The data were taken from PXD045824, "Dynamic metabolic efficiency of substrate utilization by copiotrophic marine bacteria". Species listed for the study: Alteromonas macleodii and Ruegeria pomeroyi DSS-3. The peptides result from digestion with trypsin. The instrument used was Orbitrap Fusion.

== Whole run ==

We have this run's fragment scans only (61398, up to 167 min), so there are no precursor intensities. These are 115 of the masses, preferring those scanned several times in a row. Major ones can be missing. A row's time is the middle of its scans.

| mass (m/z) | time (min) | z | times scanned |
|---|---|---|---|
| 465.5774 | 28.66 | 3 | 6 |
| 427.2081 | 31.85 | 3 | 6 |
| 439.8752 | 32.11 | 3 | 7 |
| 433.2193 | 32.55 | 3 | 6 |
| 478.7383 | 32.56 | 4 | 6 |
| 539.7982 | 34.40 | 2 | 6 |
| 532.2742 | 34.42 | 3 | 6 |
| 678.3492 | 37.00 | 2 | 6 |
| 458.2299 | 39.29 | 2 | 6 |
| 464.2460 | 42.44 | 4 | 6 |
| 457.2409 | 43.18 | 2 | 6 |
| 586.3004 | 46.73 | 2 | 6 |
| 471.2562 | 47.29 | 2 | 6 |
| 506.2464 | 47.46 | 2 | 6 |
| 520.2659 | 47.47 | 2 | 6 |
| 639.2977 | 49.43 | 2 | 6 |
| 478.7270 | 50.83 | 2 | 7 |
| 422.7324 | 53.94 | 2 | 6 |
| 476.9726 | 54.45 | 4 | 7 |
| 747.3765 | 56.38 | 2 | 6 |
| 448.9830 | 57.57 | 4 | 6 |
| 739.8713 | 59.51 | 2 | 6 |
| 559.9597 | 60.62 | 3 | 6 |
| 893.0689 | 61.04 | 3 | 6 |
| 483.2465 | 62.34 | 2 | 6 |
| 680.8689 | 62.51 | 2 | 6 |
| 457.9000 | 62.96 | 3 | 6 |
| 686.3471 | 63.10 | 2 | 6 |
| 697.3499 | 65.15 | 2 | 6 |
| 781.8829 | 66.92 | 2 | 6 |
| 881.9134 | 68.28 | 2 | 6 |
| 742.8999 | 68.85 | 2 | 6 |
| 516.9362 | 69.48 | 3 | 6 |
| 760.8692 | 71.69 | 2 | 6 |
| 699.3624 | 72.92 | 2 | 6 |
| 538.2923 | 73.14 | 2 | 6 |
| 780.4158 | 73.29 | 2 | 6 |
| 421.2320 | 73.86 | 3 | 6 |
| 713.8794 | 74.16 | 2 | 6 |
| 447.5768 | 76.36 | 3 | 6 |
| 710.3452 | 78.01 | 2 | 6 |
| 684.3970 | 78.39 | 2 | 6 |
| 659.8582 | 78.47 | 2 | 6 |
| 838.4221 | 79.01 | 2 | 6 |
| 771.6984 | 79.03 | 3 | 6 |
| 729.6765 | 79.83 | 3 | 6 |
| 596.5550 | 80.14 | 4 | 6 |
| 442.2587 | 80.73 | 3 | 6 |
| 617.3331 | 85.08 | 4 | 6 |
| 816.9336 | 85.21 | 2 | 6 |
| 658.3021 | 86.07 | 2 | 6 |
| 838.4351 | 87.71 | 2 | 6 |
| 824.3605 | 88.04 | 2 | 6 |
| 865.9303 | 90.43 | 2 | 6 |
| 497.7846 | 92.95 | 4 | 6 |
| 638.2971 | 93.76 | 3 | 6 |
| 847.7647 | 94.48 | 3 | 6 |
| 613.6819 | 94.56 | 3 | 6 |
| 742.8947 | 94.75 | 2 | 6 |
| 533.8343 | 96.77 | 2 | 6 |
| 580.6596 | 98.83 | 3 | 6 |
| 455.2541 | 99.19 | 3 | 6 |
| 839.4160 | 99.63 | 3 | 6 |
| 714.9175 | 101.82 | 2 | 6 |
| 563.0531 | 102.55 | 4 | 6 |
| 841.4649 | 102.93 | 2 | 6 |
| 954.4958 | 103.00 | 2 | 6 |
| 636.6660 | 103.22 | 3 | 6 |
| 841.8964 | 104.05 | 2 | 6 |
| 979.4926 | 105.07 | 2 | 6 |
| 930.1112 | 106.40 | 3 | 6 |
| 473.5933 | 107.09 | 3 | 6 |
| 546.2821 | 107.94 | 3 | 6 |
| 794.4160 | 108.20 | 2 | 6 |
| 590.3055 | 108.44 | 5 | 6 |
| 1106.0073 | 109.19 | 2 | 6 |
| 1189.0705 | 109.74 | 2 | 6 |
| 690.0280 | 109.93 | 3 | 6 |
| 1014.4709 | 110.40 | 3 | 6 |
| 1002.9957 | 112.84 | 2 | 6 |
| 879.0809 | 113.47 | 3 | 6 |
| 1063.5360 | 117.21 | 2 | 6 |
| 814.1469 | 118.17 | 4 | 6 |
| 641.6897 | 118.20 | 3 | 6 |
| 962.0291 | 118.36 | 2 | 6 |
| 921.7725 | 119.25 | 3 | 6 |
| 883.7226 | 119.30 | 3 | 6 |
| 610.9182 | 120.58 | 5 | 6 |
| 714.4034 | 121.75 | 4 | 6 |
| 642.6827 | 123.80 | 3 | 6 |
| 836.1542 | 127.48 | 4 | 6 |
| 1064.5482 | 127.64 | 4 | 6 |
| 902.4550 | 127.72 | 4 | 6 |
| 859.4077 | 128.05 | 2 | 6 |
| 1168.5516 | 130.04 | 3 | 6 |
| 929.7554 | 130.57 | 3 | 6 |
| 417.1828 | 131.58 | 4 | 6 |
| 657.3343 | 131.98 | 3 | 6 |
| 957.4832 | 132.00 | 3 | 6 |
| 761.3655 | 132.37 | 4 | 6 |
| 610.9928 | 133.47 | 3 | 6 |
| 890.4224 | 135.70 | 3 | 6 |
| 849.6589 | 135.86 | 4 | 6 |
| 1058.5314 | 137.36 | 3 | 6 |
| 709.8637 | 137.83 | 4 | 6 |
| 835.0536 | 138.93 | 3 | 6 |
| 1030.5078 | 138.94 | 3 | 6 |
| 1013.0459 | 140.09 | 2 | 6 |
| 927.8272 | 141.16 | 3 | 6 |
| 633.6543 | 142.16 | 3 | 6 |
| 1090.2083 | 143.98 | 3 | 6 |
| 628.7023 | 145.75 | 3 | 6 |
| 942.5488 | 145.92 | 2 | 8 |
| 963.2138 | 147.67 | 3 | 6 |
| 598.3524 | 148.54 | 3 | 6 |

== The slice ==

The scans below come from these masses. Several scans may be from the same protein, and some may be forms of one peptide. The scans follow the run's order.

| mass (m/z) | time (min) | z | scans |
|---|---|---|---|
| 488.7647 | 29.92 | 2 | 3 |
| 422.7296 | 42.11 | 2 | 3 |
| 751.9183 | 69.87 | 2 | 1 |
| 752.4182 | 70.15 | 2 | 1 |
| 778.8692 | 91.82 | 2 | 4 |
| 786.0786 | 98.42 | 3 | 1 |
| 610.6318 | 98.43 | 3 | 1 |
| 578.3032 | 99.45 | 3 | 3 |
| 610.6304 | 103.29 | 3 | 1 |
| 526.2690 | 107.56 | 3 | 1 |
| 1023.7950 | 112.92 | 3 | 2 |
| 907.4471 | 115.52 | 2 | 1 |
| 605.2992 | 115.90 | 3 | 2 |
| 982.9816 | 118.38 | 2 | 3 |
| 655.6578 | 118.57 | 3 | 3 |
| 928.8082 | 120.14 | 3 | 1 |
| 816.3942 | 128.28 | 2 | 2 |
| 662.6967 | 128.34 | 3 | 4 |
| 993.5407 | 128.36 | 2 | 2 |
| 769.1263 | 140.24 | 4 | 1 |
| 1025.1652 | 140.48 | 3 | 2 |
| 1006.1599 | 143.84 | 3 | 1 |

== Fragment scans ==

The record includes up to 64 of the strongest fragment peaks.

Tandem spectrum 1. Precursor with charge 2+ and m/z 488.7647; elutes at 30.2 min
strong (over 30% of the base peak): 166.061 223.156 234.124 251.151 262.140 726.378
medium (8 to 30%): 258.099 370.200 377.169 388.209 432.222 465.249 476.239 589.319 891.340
Sequences that fit: {"LHHLVDDK": 0.99}
Identified fragments: 251.151: b2; 726.378: y6; 262.140: y2; 223.156: a2; 465.249: internal HLVD; 476.239: y4; 589.319: y5; 377.169: y3; 370.200: b3-H2O; 432.222: y7(2+); 388.209: b3

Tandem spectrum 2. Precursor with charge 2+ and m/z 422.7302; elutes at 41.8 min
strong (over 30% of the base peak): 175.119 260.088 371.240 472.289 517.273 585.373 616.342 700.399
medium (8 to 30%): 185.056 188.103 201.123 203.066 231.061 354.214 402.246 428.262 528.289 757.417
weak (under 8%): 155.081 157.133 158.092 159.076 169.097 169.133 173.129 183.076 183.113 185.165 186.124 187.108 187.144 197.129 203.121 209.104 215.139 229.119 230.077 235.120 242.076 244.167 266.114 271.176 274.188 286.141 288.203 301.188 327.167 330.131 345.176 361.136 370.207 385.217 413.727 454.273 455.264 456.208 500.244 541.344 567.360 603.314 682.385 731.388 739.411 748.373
Sequences that fit: {"SGDLTPVR": 0.99}
Identified fragments: 371.240: y3; 472.289: y4; 260.088: b3; 175.119: y1; 585.373: y5; 700.399: y6; 201.123: internal DL-CO; 354.214: y3-NH3; 757.417: y7; 197.129: internal PV; 229.119: internal DL; 567.360: y5-H2O; 158.092: y1-NH3; 215.139: internal LT; 169.133: internal PV-CO; 242.076: b3-H2O; 739.411: y7-H2O; 370.207: y7-H2O(2+); 682.385: y6-H2O; 187.144: internal LT-CO; 456.208: b5-H2O; 455.264: y4-NH3; 274.188: y2; 454.273: y4-H2O; 413.727: p-H2O(2+); 286.141: internal GDL
Another precursor seems to contribute: DDVDNLR/2 at m/z 423.70, with 231.061: b2; 288.203: y2; 330.131: b3; 402.246: y3; 517.273: y4; 616.342: y5

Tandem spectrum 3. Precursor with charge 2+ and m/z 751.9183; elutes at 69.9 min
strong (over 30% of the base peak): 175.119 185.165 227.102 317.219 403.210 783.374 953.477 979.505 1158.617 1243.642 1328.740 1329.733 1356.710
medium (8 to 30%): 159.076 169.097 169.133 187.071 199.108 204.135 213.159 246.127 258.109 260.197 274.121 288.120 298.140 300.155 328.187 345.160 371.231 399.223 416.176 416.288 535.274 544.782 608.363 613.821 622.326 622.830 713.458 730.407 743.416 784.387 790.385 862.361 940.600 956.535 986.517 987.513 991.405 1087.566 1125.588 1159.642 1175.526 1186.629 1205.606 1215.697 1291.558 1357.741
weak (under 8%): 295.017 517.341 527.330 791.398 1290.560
Sequences that fit: {"TGEQFARPVTVGIK": 0.99}
Identified fragments: 1243.642: b12; 317.219: y3; 1329.733: a13 isotope; 1328.740: a13; 1356.710: b13; 260.197: y2; 159.076: b2; 1186.629: b11; 790.385: b7; 713.458: y7; 416.288: y4; 608.363: y11(2+); 987.513: b9 isotope; 986.517: b9; 940.600: y9; 288.120: b3; 416.176: b4; 743.416: p-NH3(2+); 535.274: b10-H2O(2+); 1087.566: b10; 622.326: b12(2+); 613.821: b12-NH3(2+); 371.231: internal TVGI; 517.341: y5
Another precursor seems to contribute: LVDALEDDDDVQR/2 at m/z 751.85, with 175.119: y1; 213.159: b2; 328.187: b3; 399.223: b4; 862.361: y7; 991.405: y8; 1175.526: y10

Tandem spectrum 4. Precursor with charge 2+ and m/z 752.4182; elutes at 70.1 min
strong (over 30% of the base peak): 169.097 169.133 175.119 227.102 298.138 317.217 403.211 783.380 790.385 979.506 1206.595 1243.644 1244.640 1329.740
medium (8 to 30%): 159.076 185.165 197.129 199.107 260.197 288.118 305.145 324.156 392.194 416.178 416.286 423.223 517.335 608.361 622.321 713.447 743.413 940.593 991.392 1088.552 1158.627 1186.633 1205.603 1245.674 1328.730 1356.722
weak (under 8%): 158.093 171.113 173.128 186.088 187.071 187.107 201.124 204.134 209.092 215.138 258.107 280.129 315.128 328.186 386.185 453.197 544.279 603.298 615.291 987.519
Sequences that fit: {"TGEQFARPVTVGIK selected as M+1": 0.99}
Identified fragments: 1244.640: b12 isotope; 317.217: y3; 1243.644: b12; 790.385: b7; 1329.740: a13 isotope; 1356.722: b13; 1328.730: a13; 622.321: b12(2+); 1158.627: a11; 608.361: y11(2+); 416.286: y4; 260.197: y2; 159.076: b2; 288.118: b3; 940.593: y9; 743.413: p-NH3(2+); 517.335: y5; 416.178: b4; 713.447: y7; 1186.633: b11; 544.279: b10(2+); 315.128: internal GEQ

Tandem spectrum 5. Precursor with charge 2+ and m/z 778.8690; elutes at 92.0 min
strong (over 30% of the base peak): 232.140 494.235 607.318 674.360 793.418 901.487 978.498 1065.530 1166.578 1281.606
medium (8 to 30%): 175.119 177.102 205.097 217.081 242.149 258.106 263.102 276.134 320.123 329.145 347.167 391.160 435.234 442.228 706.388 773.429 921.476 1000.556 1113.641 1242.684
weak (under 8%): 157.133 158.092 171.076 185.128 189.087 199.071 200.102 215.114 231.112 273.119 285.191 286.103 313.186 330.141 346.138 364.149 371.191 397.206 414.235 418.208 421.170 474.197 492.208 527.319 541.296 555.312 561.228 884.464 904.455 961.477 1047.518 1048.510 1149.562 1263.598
Sequences that fit: {"AGFDTSGQSVLFDGR": 0.99}
Identified fragments: 232.140: y2; 1065.530: y10; 978.498: y9; 793.418: y7; 607.318: y5; 1166.578: y11; 494.235: y4; 1281.606: y12; 347.167: y3; 263.102: internal FD; 706.388: y6; 391.160: b4; 320.123: internal GFD; 921.476: y8; 217.081: internal DT; 276.134: b3; 175.119: y1; 205.097: internal GF; 177.102: internal GF-CO; 1048.510: y10-NH3; 492.208: b5; 904.455: y8-NH3; 346.138: internal FDT-H2O; 364.149: internal FDT; 474.197: b5-H2O; 189.087: internal TS; 961.477: y9-NH3; 1263.598: y12-H2O; 171.076: internal TS-H2O; 273.119: internal SGQ; 1047.518: y10-H2O; 561.228: b6-H2O; 158.092: y1-NH3; 330.141: y3-NH3; 199.071: internal DT-H2O; 421.170: internal GFDT; 215.114: y2-NH3
Another precursor seems to contribute: LAGAELVQVPAAPYR/2 at m/z 777.93, with 185.128: b2; 242.149: b3; 313.186: b4; 435.234: y3; 442.228: b5; 555.312: b6; 674.360: y6; 773.429: y7; 901.487: y8; 1000.556: y9; 1113.641: y10; 1242.684: y11

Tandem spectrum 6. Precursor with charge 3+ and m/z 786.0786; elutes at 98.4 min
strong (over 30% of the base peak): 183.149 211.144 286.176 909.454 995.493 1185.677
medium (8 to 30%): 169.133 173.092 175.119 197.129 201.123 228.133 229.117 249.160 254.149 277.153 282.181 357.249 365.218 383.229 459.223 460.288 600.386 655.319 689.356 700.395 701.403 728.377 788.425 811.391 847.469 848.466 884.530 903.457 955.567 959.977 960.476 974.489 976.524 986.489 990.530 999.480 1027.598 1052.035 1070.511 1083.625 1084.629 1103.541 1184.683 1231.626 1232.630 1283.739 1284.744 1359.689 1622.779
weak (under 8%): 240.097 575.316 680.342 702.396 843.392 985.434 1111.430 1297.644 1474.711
Sequences that fit: {"GVPIATPVFDGAKEADVNDALTR": 0.99}
Identified fragments: 909.454: y17(2+); 995.493: y19(2+); 960.476: y18(2+) isotope; 282.181: internal PIA; 1103.541: y10; 460.288: y4; 974.489: y9; 175.119: y1; 383.229: internal PIAT; 1359.689: y13; 959.977: y18(2+); 788.425: y7; 811.391: y15(2+); 459.223: internal PVFD; 689.356: y6; 903.457: y8; 1232.630: y11 isotope; 986.489: y19-H2O(2+); 1231.626: y11; 1052.035: y20(2+); 254.149: b3; 575.316: y5; 680.342: y13(2+); 1474.711: y14
Another precursor seems to contribute: TAIVTGAANGIGLAIAR/2 at m/z 784.96, with 173.092: b2; 286.176: b3; 600.386: y6; 884.530: y9; 955.567: y10; 1083.625: y12; 1283.739: y14

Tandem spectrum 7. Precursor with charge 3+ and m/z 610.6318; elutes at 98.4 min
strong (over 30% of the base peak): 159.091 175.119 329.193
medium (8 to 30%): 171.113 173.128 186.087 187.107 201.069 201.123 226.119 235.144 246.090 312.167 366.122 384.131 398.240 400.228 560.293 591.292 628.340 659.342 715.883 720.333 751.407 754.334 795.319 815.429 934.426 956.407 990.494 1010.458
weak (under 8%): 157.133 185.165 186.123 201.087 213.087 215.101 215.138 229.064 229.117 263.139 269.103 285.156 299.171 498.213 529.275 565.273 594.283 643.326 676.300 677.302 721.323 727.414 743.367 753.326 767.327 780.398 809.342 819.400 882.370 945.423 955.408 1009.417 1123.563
Sequences that fit: {"MNVGQILETHM(+15.99)GWAAR": 0.90}
Identified fragments: 159.091: imm. W; 175.119: y1; 246.090: b2; 398.240: internal VGQI; 560.293: y5; 643.326: b6; 285.156: internal VGQ; 229.064: b2-NH3; 299.171: internal GQI; 1123.563: b10; 594.283: y10(2+); 743.367: y13(2+)

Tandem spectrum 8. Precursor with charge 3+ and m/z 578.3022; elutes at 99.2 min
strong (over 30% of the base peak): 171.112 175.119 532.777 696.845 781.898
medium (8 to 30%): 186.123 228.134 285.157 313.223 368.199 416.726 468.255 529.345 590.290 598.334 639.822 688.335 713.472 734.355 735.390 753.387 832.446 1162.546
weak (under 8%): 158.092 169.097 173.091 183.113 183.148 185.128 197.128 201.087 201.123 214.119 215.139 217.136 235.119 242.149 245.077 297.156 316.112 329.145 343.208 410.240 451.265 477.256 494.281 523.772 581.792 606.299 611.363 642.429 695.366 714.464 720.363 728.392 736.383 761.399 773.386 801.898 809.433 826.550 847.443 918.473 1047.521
Sequences that fit: {"GLGLNVDEALQEYRR": 0.99}
Identified fragments: 781.898: y13(2+); 696.845: y11(2+); 532.777: y8(2+); 171.112: b2; 175.119: y1; 590.290: y9(2+); 228.134: b3; 639.822: y10(2+); 468.255: y7(2+); 753.387: y12(2+); 688.335: y11-NH3(2+); 186.123: internal NV-CO; 285.157: internal GLN; 1162.546: y9-NH3; 734.355: y5-NH3; 329.145: internal NVD; 494.281: y3; 214.119: internal NV; 201.087: internal EA; 242.149: internal LQ; 847.443: y6-NH3; 606.299: y4-NH3; 173.091: internal EA-CO; 523.772: y8-H2O(2+); 316.112: internal DEA; 245.077: internal DE; 773.386: y13-NH3(2+); 918.473: y7-NH3; 185.128: internal AL; 477.256: y3-NH3; 158.092: y1-NH3; 1047.521: y8-NH3

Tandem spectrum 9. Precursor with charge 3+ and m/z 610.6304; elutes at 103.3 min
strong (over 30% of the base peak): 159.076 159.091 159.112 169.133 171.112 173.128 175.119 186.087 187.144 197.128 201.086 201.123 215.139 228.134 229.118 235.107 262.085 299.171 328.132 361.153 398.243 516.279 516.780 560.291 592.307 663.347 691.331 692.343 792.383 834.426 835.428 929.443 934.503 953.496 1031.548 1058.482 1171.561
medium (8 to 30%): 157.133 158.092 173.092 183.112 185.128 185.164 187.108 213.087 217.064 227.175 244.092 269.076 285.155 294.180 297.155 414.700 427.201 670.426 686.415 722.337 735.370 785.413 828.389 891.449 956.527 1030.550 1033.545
Sequences that fit: {"M(+15.99)NVGQILETHMGWAAR": 0.99}
Identified fragments: 175.119: y1; 560.291: y5; 262.085: b2; 929.443: y8; 691.331: y6; 1058.482: y9; 299.171: internal GQI; 159.091: imm. W; 361.153: b3; 1171.561: y10; 414.700: y7(2+); 828.389: y7; 735.370: y13(2+); 285.155: internal VGQ; 297.155: b3-CH4SO; 158.092: y1-NH3

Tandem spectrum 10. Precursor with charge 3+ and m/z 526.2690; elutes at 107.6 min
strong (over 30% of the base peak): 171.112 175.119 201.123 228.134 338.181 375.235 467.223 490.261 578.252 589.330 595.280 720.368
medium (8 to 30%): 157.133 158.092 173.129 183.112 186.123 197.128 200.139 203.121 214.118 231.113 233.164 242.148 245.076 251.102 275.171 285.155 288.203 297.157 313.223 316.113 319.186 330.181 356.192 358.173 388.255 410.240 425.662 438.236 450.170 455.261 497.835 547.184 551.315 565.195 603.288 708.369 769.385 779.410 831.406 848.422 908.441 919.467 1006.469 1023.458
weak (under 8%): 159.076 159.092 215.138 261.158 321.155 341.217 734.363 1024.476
Relative to scan 8, the neutral mass is about 156.10 Da lighter. The peaks in common include that scan's b2, b3 and y1. Shifted by that mass: scan 8's y3 to 338.181 (y2 here).
Sequences that fit: {"GLGLNVDEALQEYR": 0.99}
Identified fragments: 175.119: y1; 595.280: y4; 171.112: b2; 338.181: y2; 228.134: b3; 467.223: y3; 578.252: y4-NH3; 708.369: y5; 779.410: y6; 158.092: y1-NH3; 438.236: b5-NH3; 285.155: internal GLN; 455.261: b5; 313.223: a4; 316.113: internal DEA; 908.441: y7; 200.139: a3; 321.155: y2-NH3; 341.217: b4
Another precursor seems to contribute: LGAVNLSAQMVDSLR/3 at m/z 525.28, with 242.148: b3; 288.203: y2; 375.235: y3; 490.261: y4; 589.330: y5; 720.368: y6; 848.422: y7; 919.467: y8

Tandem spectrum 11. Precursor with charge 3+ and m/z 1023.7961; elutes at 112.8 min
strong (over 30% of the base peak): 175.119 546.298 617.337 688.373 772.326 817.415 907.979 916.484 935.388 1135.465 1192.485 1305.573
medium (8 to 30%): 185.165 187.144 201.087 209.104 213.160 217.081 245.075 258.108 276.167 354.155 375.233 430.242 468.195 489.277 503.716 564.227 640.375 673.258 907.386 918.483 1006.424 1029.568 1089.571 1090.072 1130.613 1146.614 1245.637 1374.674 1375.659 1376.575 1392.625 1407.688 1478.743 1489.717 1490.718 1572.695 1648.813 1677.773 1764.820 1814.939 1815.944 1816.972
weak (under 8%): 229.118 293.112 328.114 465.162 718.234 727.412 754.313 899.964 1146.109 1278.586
Sequences that fit: {"HAYGEDVYAEGISGMDEDTLVEAAGNVTR": 0.99}
Identified fragments: 817.415: y8; 916.484: y9; 546.298: y5; 688.373: y7; 772.326: b7; 1192.485: b11; 1305.573: b12; 935.388: b8; 617.337: y6; 1135.465: b10; 175.119: y1; 1006.424: b9; 1764.820: y17; 1029.568: y10; 1245.637: y12; 1490.718: y14 isotope; 276.167: y2; 1489.717: y14; 1130.613: y11; 209.104: b2; 489.277: y4; 1374.674: y13; 1677.773: y16; 673.258: b6; 213.160: internal LV; 503.716: b9(2+); 245.075: internal ED; 217.081: internal DT; 185.165: internal LV-CO; 258.108: internal AEG; 375.233: y3; 201.087: internal AE; 468.195: b8(2+); 354.155: b3-H2O; 229.118: internal VE; 754.313: b7-H2O; 465.162: internal YGED

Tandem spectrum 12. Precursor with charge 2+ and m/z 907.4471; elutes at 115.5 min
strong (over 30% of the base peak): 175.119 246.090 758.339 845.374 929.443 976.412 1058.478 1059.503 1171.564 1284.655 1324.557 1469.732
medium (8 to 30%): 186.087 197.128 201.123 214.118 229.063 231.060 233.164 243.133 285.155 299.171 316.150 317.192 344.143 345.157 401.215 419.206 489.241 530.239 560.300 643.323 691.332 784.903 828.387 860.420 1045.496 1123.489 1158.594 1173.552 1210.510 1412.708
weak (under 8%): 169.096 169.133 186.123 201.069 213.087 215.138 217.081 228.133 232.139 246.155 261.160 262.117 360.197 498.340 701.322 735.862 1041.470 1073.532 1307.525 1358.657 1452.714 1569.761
Relative to scan 9, this peptide measures about 15.99 Da lighter. The peaks in common include scan 9's y1, y5, y6, y7, y8, y9 and y10. Moved by the same mass: that scan's b2 to 246.090, b3 to 345.157.
Sequences that fit: {"MNVGQILETHMGWAAR": 0.99}
Identified fragments: 246.090: b2; 1171.564: y10; 1058.478: y9; 175.119: y1; 929.443: y8; 1284.655: y11; 1469.732: y13; 828.387: y7; 560.300: y5; 345.157: b3; 1412.708: y12; 186.087: internal GQ; 691.332: y6; 285.155: internal VGQ; 214.118: internal NV; 530.239: b5; 299.171: internal GQI; 243.133: internal LE; 643.323: b6; 317.192: y3; 229.063: b2-NH3; 784.903: y14(2+); 1452.714: y13-NH3; 246.155: y2; 186.123: internal NV-CO; 215.138: internal LE-CO

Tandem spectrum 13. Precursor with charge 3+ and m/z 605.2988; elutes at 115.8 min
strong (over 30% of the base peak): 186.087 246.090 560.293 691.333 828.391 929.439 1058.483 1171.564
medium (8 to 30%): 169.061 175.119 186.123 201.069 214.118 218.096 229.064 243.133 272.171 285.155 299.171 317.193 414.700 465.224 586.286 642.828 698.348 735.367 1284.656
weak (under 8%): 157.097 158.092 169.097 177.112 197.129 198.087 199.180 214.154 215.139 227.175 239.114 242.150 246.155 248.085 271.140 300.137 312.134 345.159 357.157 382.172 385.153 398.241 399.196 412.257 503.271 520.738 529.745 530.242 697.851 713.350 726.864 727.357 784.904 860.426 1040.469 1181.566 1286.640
The same neutral mass as scan 12, in a different charge state and at about the same time. Shared peaks include scan 12's y5, y6, y7, y8, y9, y10, y11 and y14(2+).
Sequences that fit: {"MNVGQILETHMGWAAR": 0.99}
Identified fragments: 246.090: b2; 186.087: internal GQ; 1058.483: y9; 560.293: y5; 691.333: y6; 1171.564: y10; 929.439: y8; 828.391: y7; 735.367: y13(2+); 299.171: internal GQI; 229.064: b2-NH3; 186.123: internal NV-CO; 285.155: internal VGQ; 175.119: y1; 586.286: y10(2+); 1284.656: y11; 642.828: y11(2+); 465.224: y8(2+); 414.700: y7(2+); 214.118: internal NV; 218.096: a2; 317.193: y3; 243.133: internal LE; 698.348: y12-NH3(2+); 345.159: b3; 530.242: b5; 784.904: y14(2+); 529.745: y9(2+); 503.271: y4; 239.114: internal TH; 199.180: internal IL-CO; 227.175: internal IL; 214.154: internal QI-CO; 520.738: y9-H2O(2+); 246.155: y2; 1040.469: y9-H2O; 385.153: b4-NH3; 215.139: internal LE-CO; 697.851: y12-H2O(2+); 271.140: internal NVG; 242.150: internal QI; 158.092: y1-NH3; 399.196: internal NVGQ; 157.097: internal VG; 412.257: internal GQIL; 398.241: internal VGQI

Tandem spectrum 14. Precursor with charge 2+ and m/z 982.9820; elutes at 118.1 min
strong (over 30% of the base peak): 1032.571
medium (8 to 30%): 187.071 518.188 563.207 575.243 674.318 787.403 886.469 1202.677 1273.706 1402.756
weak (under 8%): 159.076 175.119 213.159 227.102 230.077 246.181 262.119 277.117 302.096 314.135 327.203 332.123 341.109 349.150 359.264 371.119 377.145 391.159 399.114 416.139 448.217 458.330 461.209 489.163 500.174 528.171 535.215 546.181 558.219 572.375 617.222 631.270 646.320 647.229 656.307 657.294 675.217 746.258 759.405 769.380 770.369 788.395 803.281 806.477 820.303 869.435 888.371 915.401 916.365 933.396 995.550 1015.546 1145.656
Sequences that fit: {"GEDNFEAGIPESFNVLVK": 0.99}
Identified fragments: 1032.571: y9; 1202.677: y11; 1273.706: y12; 563.207: b5; 575.243: internal PESFN; 1402.756: y13; 187.071: b2; 806.477: y7; 230.077: internal DN; 546.181: b5-NH3; 572.375: y5; 1145.656: y10; 416.139: b4; 359.264: y3; 277.117: internal FE; 675.217: b6-NH3; 262.119: internal NF; 302.096: b3; 246.181: y2; 227.102: internal PE; 916.365: b9-NH3; 803.281: b8-NH3; 458.330: y4; 746.258: b7-NH3; 399.114: b4-NH3; 933.396: b9; 448.217: internal SFNV; 820.303: b8; 314.135: internal PES; 1015.546: y9-NH3; 391.159: internal NFE; 377.145: internal DNF; 327.203: internal NVL; 349.150: internal SFN; 535.215: a5; 159.076: a2; 213.159: internal VL

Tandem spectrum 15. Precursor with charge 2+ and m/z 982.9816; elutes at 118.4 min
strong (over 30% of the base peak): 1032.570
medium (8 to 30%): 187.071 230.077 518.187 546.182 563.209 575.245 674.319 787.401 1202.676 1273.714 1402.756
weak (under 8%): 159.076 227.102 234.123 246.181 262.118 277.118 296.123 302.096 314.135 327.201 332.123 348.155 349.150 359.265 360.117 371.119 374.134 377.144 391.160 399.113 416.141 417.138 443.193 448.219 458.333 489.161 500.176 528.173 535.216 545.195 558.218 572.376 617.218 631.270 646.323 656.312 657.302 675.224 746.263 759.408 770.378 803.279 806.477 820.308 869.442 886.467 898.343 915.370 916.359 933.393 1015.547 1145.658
The same precursor as scan 14 and at about the same time. Recurring here: that scan's y4, y5, y7, y9, y10, y11, y12 and y13.
Sequences that fit: {"GEDNFEAGIPESFNVLVK": 0.99}
Identified fragments: 1032.570: y9; 1202.676: y11; 1273.714: y12; 563.209: b5; 575.245: internal PESFN; 1402.756: y13; 187.071: b2; 230.077: internal DN; 546.182: b5-NH3; 806.477: y7; 359.265: y3; 262.118: internal NF; 416.141: b4; 572.376: y5; 314.135: internal PES; 399.113: b4-NH3; 227.102: internal PE; 675.224: b6-NH3; 916.359: b9-NH3; 1145.658: y10; 458.333: y4; 302.096: b3; 377.144: internal DNF; 246.181: y2; 746.263: b7-NH3; 448.219: internal SFNV; 803.279: b8-NH3; 277.118: internal FE; 349.150: internal SFN; 391.160: internal NFE; 820.308: b8; 1015.547: y9-NH3; 234.123: internal NF-CO; 933.393: b9; 296.123: internal PES-H2O; 535.216: a5; 159.076: a2; 327.201: internal NVL; 348.155: internal FEA; 545.195: b5-H2O

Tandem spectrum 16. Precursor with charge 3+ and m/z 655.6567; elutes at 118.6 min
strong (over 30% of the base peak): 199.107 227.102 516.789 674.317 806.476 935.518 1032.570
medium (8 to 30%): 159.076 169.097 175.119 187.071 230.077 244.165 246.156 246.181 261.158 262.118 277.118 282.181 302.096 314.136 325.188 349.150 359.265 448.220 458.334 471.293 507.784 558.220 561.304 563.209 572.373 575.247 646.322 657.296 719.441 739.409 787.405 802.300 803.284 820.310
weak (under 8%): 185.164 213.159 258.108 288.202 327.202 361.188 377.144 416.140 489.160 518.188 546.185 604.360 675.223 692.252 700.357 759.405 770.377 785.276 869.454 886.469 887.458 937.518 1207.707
Same neutral mass as scan 15, in a different charge state and at about the same time. Shared peaks include that scan's b5, b8, y2, y3, y4, y5, y7 and y9.
Sequences that fit: {"GEDNFEAGIPESFNVLVK": 0.99}
Identified fragments: 516.789: y9(2+); 1032.570: y9; 806.476: y7; 199.107: internal PE-CO; 227.102: internal PE; 935.518: y8; 674.317: internal PESFNV; 187.071: b2; 246.181: y2; 803.284: b8-NH3; 575.247: internal PESFN; 159.076: a2; 359.265: y3; 448.220: internal SFNV; 262.118: internal NF; 314.136: internal PES; 507.784: y9-H2O(2+); 349.150: internal SFN; 719.441: y6; 230.077: internal DN; 820.310: b8; 802.300: b8-H2O; 563.209: b5; 572.373: y5; 277.118: internal FE; 458.334: y4; 302.096: b3; 185.164: internal VL-CO; 416.140: b4; 213.159: internal VL; 546.185: b5-NH3; 377.144: internal DNF; 327.202: internal NVL; 675.223: b6-NH3; 361.188: internal FNV; 258.108: internal EAG; 692.252: b6

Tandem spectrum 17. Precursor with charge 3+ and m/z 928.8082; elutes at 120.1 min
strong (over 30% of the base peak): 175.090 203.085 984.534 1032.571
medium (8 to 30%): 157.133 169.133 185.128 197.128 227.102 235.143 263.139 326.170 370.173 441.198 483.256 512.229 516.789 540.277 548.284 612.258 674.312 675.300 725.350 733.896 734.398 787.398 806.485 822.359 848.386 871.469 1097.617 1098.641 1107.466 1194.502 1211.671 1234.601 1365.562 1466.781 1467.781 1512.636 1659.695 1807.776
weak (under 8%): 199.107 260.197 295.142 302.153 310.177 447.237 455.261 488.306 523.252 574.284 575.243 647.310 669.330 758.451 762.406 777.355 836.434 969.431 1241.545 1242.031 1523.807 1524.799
Sequences that fit: {"VYESIVKGEDNFEAGIPESFNVLVK selected as M+1": 0.60, "something else": 0.40}
Identified fragments: 1032.571: y9; 516.789: y9(2+); 235.143: a2; 263.139: b2; 1234.601: b11; 574.284: b5-H2O

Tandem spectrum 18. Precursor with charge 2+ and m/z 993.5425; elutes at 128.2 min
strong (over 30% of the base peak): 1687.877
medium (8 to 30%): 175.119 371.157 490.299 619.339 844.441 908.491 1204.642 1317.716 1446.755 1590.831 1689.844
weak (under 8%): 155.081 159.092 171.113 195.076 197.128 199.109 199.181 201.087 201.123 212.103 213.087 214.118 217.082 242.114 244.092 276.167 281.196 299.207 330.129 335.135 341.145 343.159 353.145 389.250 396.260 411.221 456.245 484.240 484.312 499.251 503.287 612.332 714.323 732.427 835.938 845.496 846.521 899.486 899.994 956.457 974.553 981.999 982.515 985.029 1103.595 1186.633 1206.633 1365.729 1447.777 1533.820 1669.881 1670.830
Sequences that fit: {"GIKPGSEITEELLETLTR": 0.99}
Identified fragments: 1687.877: y15; 908.491: y16(2+); 844.441: y15(2+); 1204.642: y10; 1317.716: y11; 371.157: internal PGSE; 1590.831: y14; 490.299: y4; 1446.755: y12; 175.119: y1; 619.339: y5; 974.553: y8; 1103.595: y9; 484.240: internal PGSEI; 732.427: y6; 155.081: internal PG; 1669.881: y15-H2O; 899.994: y16-H2O(2+) isotope; 242.114: internal PGS; 899.486: y16-H2O(2+); 396.260: b4; 985.029: p-NH3(2+); 1186.633: y10-H2O; 276.167: y2; 171.113: b2; 281.196: b3-H2O; 389.250: y3; 299.207: b3; 217.082: internal SE

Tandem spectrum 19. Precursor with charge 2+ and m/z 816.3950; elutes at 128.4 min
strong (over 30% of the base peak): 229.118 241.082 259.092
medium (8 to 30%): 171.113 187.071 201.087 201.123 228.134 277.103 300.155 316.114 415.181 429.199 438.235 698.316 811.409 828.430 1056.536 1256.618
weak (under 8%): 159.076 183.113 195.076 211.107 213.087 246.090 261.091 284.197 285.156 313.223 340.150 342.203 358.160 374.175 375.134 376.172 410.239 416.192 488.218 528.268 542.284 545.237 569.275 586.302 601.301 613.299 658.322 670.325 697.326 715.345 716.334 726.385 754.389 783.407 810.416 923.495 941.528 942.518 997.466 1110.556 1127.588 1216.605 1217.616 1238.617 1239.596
Sequences that fit: {"GLGLNMELLDAEVEE": 0.99}
Identified fragments: 259.092: y2-H2O; 229.118: internal LD; 277.103: y2; 316.114: internal DAE; 201.123: internal LD-CO; 201.087: internal AE; 187.071: internal DA; 300.155: internal LDA; 828.430: b8; 811.409: b8-NH3; 228.134: b3; 698.316: b7-NH3; 415.181: internal DAEV; 429.199: internal LDAE; 1256.618: b12; 1056.536: b10; 171.113: b2; 438.235: b5-NH3; 488.218: internal LNME; 376.172: y3; 715.345: b7; 569.275: b6-NH3; 246.090: internal NM; 1127.588: b11; 375.134: internal NME; 810.416: b8-H2O; 358.160: y3-H2O; 1238.617: b12-H2O; 586.302: b6; 285.156: internal GLN; 923.495: b9-H2O; 1110.556: b11-NH3; 1239.596: b12-NH3; 284.197: internal LGL; 261.091: internal ME; 342.203: internal LLD; 159.076: internal DA-CO; 374.175: internal MEL

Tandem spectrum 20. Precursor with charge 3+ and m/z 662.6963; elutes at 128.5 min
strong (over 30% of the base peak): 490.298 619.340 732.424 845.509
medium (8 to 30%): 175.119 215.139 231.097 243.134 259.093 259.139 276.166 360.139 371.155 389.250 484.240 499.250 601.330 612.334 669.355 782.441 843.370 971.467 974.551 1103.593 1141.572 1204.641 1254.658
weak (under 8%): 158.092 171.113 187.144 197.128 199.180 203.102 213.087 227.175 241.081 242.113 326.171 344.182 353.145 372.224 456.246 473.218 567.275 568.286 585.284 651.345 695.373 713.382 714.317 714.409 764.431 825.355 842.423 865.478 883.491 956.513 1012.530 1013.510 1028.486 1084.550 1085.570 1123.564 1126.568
Same neutral mass as scan 18, in a different charge state and at about the same time. The peaks in common include scan 18's y2, y3, y4, y5, y6, y8, y9 and y10.
Sequences that fit: {"GIKPGSEITEELLETLTR": 0.99}
Identified fragments: 619.340: y5; 732.424: y6; 490.298: y4; 845.509: y7; 1141.572: b11; 276.166: y2; 974.551: y8; 175.119: y1; 669.355: b7; 371.155: internal PGSE; 389.250: y3; 231.097: internal TE; 601.330: y5-H2O; 1103.593: y9; 215.139: internal IT; 484.240: internal PGSEI; 1254.658: b12; 243.134: internal EI; 782.441: b8; 360.139: internal TEE; 1204.641: y10; 259.139: y2-NH3; 259.093: internal EE; 1012.530: b10; 326.171: internal EIT-H2O; 213.087: internal TE-H2O; 203.102: internal TE-CO; 714.409: y6-H2O; 199.180: internal LL-CO; 865.478: b9-H2O; 883.491: b9; 197.128: internal IT-H2O; 344.182: internal EIT; 242.113: internal PGS; 187.144: internal IT-CO; 171.113: b2; 585.284: internal PGSEIT; 241.081: internal EE-H2O; 956.513: y17-NH3(2+); 1123.564: b11-H2O; 227.175: internal LL; 158.092: y1-NH3; 651.345: b7-H2O; 372.224: y3-NH3; 764.431: b8-H2O

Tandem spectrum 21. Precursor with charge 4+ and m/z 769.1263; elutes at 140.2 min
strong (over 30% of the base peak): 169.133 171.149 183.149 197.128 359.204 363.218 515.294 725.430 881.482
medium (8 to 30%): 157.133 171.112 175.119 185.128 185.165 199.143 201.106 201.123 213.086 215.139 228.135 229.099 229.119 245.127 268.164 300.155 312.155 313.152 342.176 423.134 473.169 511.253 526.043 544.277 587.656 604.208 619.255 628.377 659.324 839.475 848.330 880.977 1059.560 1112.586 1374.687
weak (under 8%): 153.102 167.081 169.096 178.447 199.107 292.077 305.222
Sequences that fit: {"VVPMEDMPFLADGTPVDFC(+57.02)LNPLGVPSR": 0.90}
Identified fragments: 725.430: y7; 359.204: y3; 515.294: y5; 171.149: a2; 169.133: internal VP-CO; 197.128: internal VP; 363.218: y7(2+); 312.155: internal PVD; 473.169: internal PMED; 245.127: y2-NH3; 175.119: y1; 1112.586: y10; 199.143: b2; 1374.687: y12; 300.155: internal LAD; 839.475: y8; 604.208: internal PMEDM; 423.134: internal DFC(+57.02); 268.164: internal PLG; 628.377: y6; 619.255: internal PVDFC(+57.02); 228.135: internal LN; 229.099: internal PM; 157.133: internal LA-CO; 185.128: internal LA; 171.112: internal LG; 544.277: internal PFLAD; 342.176: y3-NH3; 201.106: internal PM-CO; 199.107: internal TP

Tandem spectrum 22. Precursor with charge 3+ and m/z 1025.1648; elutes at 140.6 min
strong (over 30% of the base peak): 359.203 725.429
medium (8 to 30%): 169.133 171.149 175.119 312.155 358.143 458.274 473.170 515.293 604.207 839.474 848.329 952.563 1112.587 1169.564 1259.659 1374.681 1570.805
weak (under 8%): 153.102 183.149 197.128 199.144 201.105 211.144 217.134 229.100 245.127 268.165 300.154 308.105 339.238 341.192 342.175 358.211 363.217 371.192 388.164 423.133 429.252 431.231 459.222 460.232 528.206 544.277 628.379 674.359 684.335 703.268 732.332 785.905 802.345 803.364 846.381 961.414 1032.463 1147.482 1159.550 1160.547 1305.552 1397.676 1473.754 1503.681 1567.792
The same neutral mass as scan 21, at another charge and at about the same time. The peaks in common include that scan's y3, y5, y6, y7, y7(2+), y8, y10 and y12.
Sequences that fit: {"VVPMEDMPFLADGTPVDFC(+57.02)LNPLGVPSR": 0.99}
Identified fragments: 359.203: y3; 725.429: y7; 1570.805: y14; 473.170: internal PMED; 839.474: y8; 312.155: internal PVD; 515.293: y5; 1374.681: y12; 604.207: internal PMEDM; 1259.659: y11; 1112.587: y10; 175.119: y1; 358.143: internal PME; 952.563: y9; 458.274: y4; 171.149: a2; 169.133: internal VP-CO; 544.277: internal PFLAD; 342.175: y3-NH3; 229.100: internal PM; 268.165: internal PLG; 802.345: b7; 245.127: y2-NH3; 785.905: y14(2+); 358.211: internal PFL; 197.128: internal VP; 199.144: b2; 201.105: internal PM-CO; 183.149: internal PL-CO; 628.379: y6; 300.154: internal LAD; 341.192: y3-H2O; 388.164: internal C(+57.02)LN; 423.133: internal DFC(+57.02); 1473.754: y13; 1160.547: b10 isotope; 363.217: y7(2+); 211.144: internal PL; 1159.550: b10; 459.222: internal PVDF; 429.252: internal PFLA; 308.105: internal FC(+57.02); 1503.681: b14

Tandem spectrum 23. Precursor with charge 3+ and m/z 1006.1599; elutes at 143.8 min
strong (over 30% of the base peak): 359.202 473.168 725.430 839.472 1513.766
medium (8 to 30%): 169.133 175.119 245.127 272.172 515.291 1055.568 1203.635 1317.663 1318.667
Relative to scan 22, the neutral mass is about 57.01 Da lighter. Shared peaks include that scan's y1, y3, y5, y7 and y8. Moved by the same mass: scan 22's y10 to 1055.568, y12 to 1317.663, y14 to 1513.766.
Sequences that fit: {"VVPMEDMPFLADGTPVDFCLNPLGVPSR": 0.90}
Identified fragments: 359.202: y3; 1513.766: y14; 725.430: y7; 473.168: internal PMED; 839.472: y8; 1318.667: y12 isotope; 1317.663: y12; 175.119: y1; 515.291: y5; 1055.568: y10; 245.127: y2-NH3

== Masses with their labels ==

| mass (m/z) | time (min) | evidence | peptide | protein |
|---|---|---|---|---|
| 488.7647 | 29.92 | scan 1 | LHHLVDDK | rpoB |
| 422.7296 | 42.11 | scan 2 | SGDLTPVR | rpoB |
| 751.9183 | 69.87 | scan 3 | TGEQFARPVTVGIK | rpoB |
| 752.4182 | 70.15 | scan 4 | TGEQFARPVTVGIK selected as M+1 | rpoB |
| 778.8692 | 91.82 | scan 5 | AGFDTSGQSVLFDGR | rpoB |
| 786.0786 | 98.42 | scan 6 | GVPIATPVFDGAKEADVNDALTR | rpoB |
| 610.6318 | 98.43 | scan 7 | MNVGQILETHM(+15.99)GWAAR | rpoB |
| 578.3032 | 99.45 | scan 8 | GLGLNVDEALQEYRR | rpoB |
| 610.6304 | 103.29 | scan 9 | M(+15.99)NVGQILETHMGWAAR | rpoB |
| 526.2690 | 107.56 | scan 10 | GLGLNVDEALQEYR | rpoB |
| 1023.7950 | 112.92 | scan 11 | HAYGEDVYAEGISGMDEDTLVEAAGNVTR | rpoB |
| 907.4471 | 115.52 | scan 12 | MNVGQILETHMGWAAR | rpoB |
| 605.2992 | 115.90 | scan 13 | MNVGQILETHMGWAAR | rpoB |
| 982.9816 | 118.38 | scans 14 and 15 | GEDNFEAGIPESFNVLVK | rpoB |
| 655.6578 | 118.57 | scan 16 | GEDNFEAGIPESFNVLVK | rpoB |
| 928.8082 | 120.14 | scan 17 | VYESIVKGEDNFEAGIPESFNVLVK selected as M+1 (uncertain) | rpoB, if the peptide is right |
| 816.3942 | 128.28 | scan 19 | GLGLNMELLDAEVEE | rpoB |
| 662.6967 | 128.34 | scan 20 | GIKPGSEITEELLETLTR | rpoB |
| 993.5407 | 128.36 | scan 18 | GIKPGSEITEELLETLTR | rpoB |
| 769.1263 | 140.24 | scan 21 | VVPMEDMPFLADGTPVDFC(+57.02)LNPLGVPSR | rpoB |
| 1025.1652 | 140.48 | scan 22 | VVPMEDMPFLADGTPVDFC(+57.02)LNPLGVPSR | rpoB |
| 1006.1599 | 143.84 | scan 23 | VVPMEDMPFLADGTPVDFCLNPLGVPSR | rpoB |

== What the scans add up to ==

- Scans 1, 2, 3, 4, 5, 6, 7, 8, 9, 10, 11, 12, 13, 14, 15, 16, 18, 19, 20, 21, 22 and 23: 13 peptides of DNA-directed RNA polymerase subunit beta (rpoB, Q5LMQ5). These scans cover residues 1009-1026, 1111-1177, 1182-1262, 1267-1274, 1343-1360 and 1364-1378 of its 1378 residues. Scan 17 may belong here too.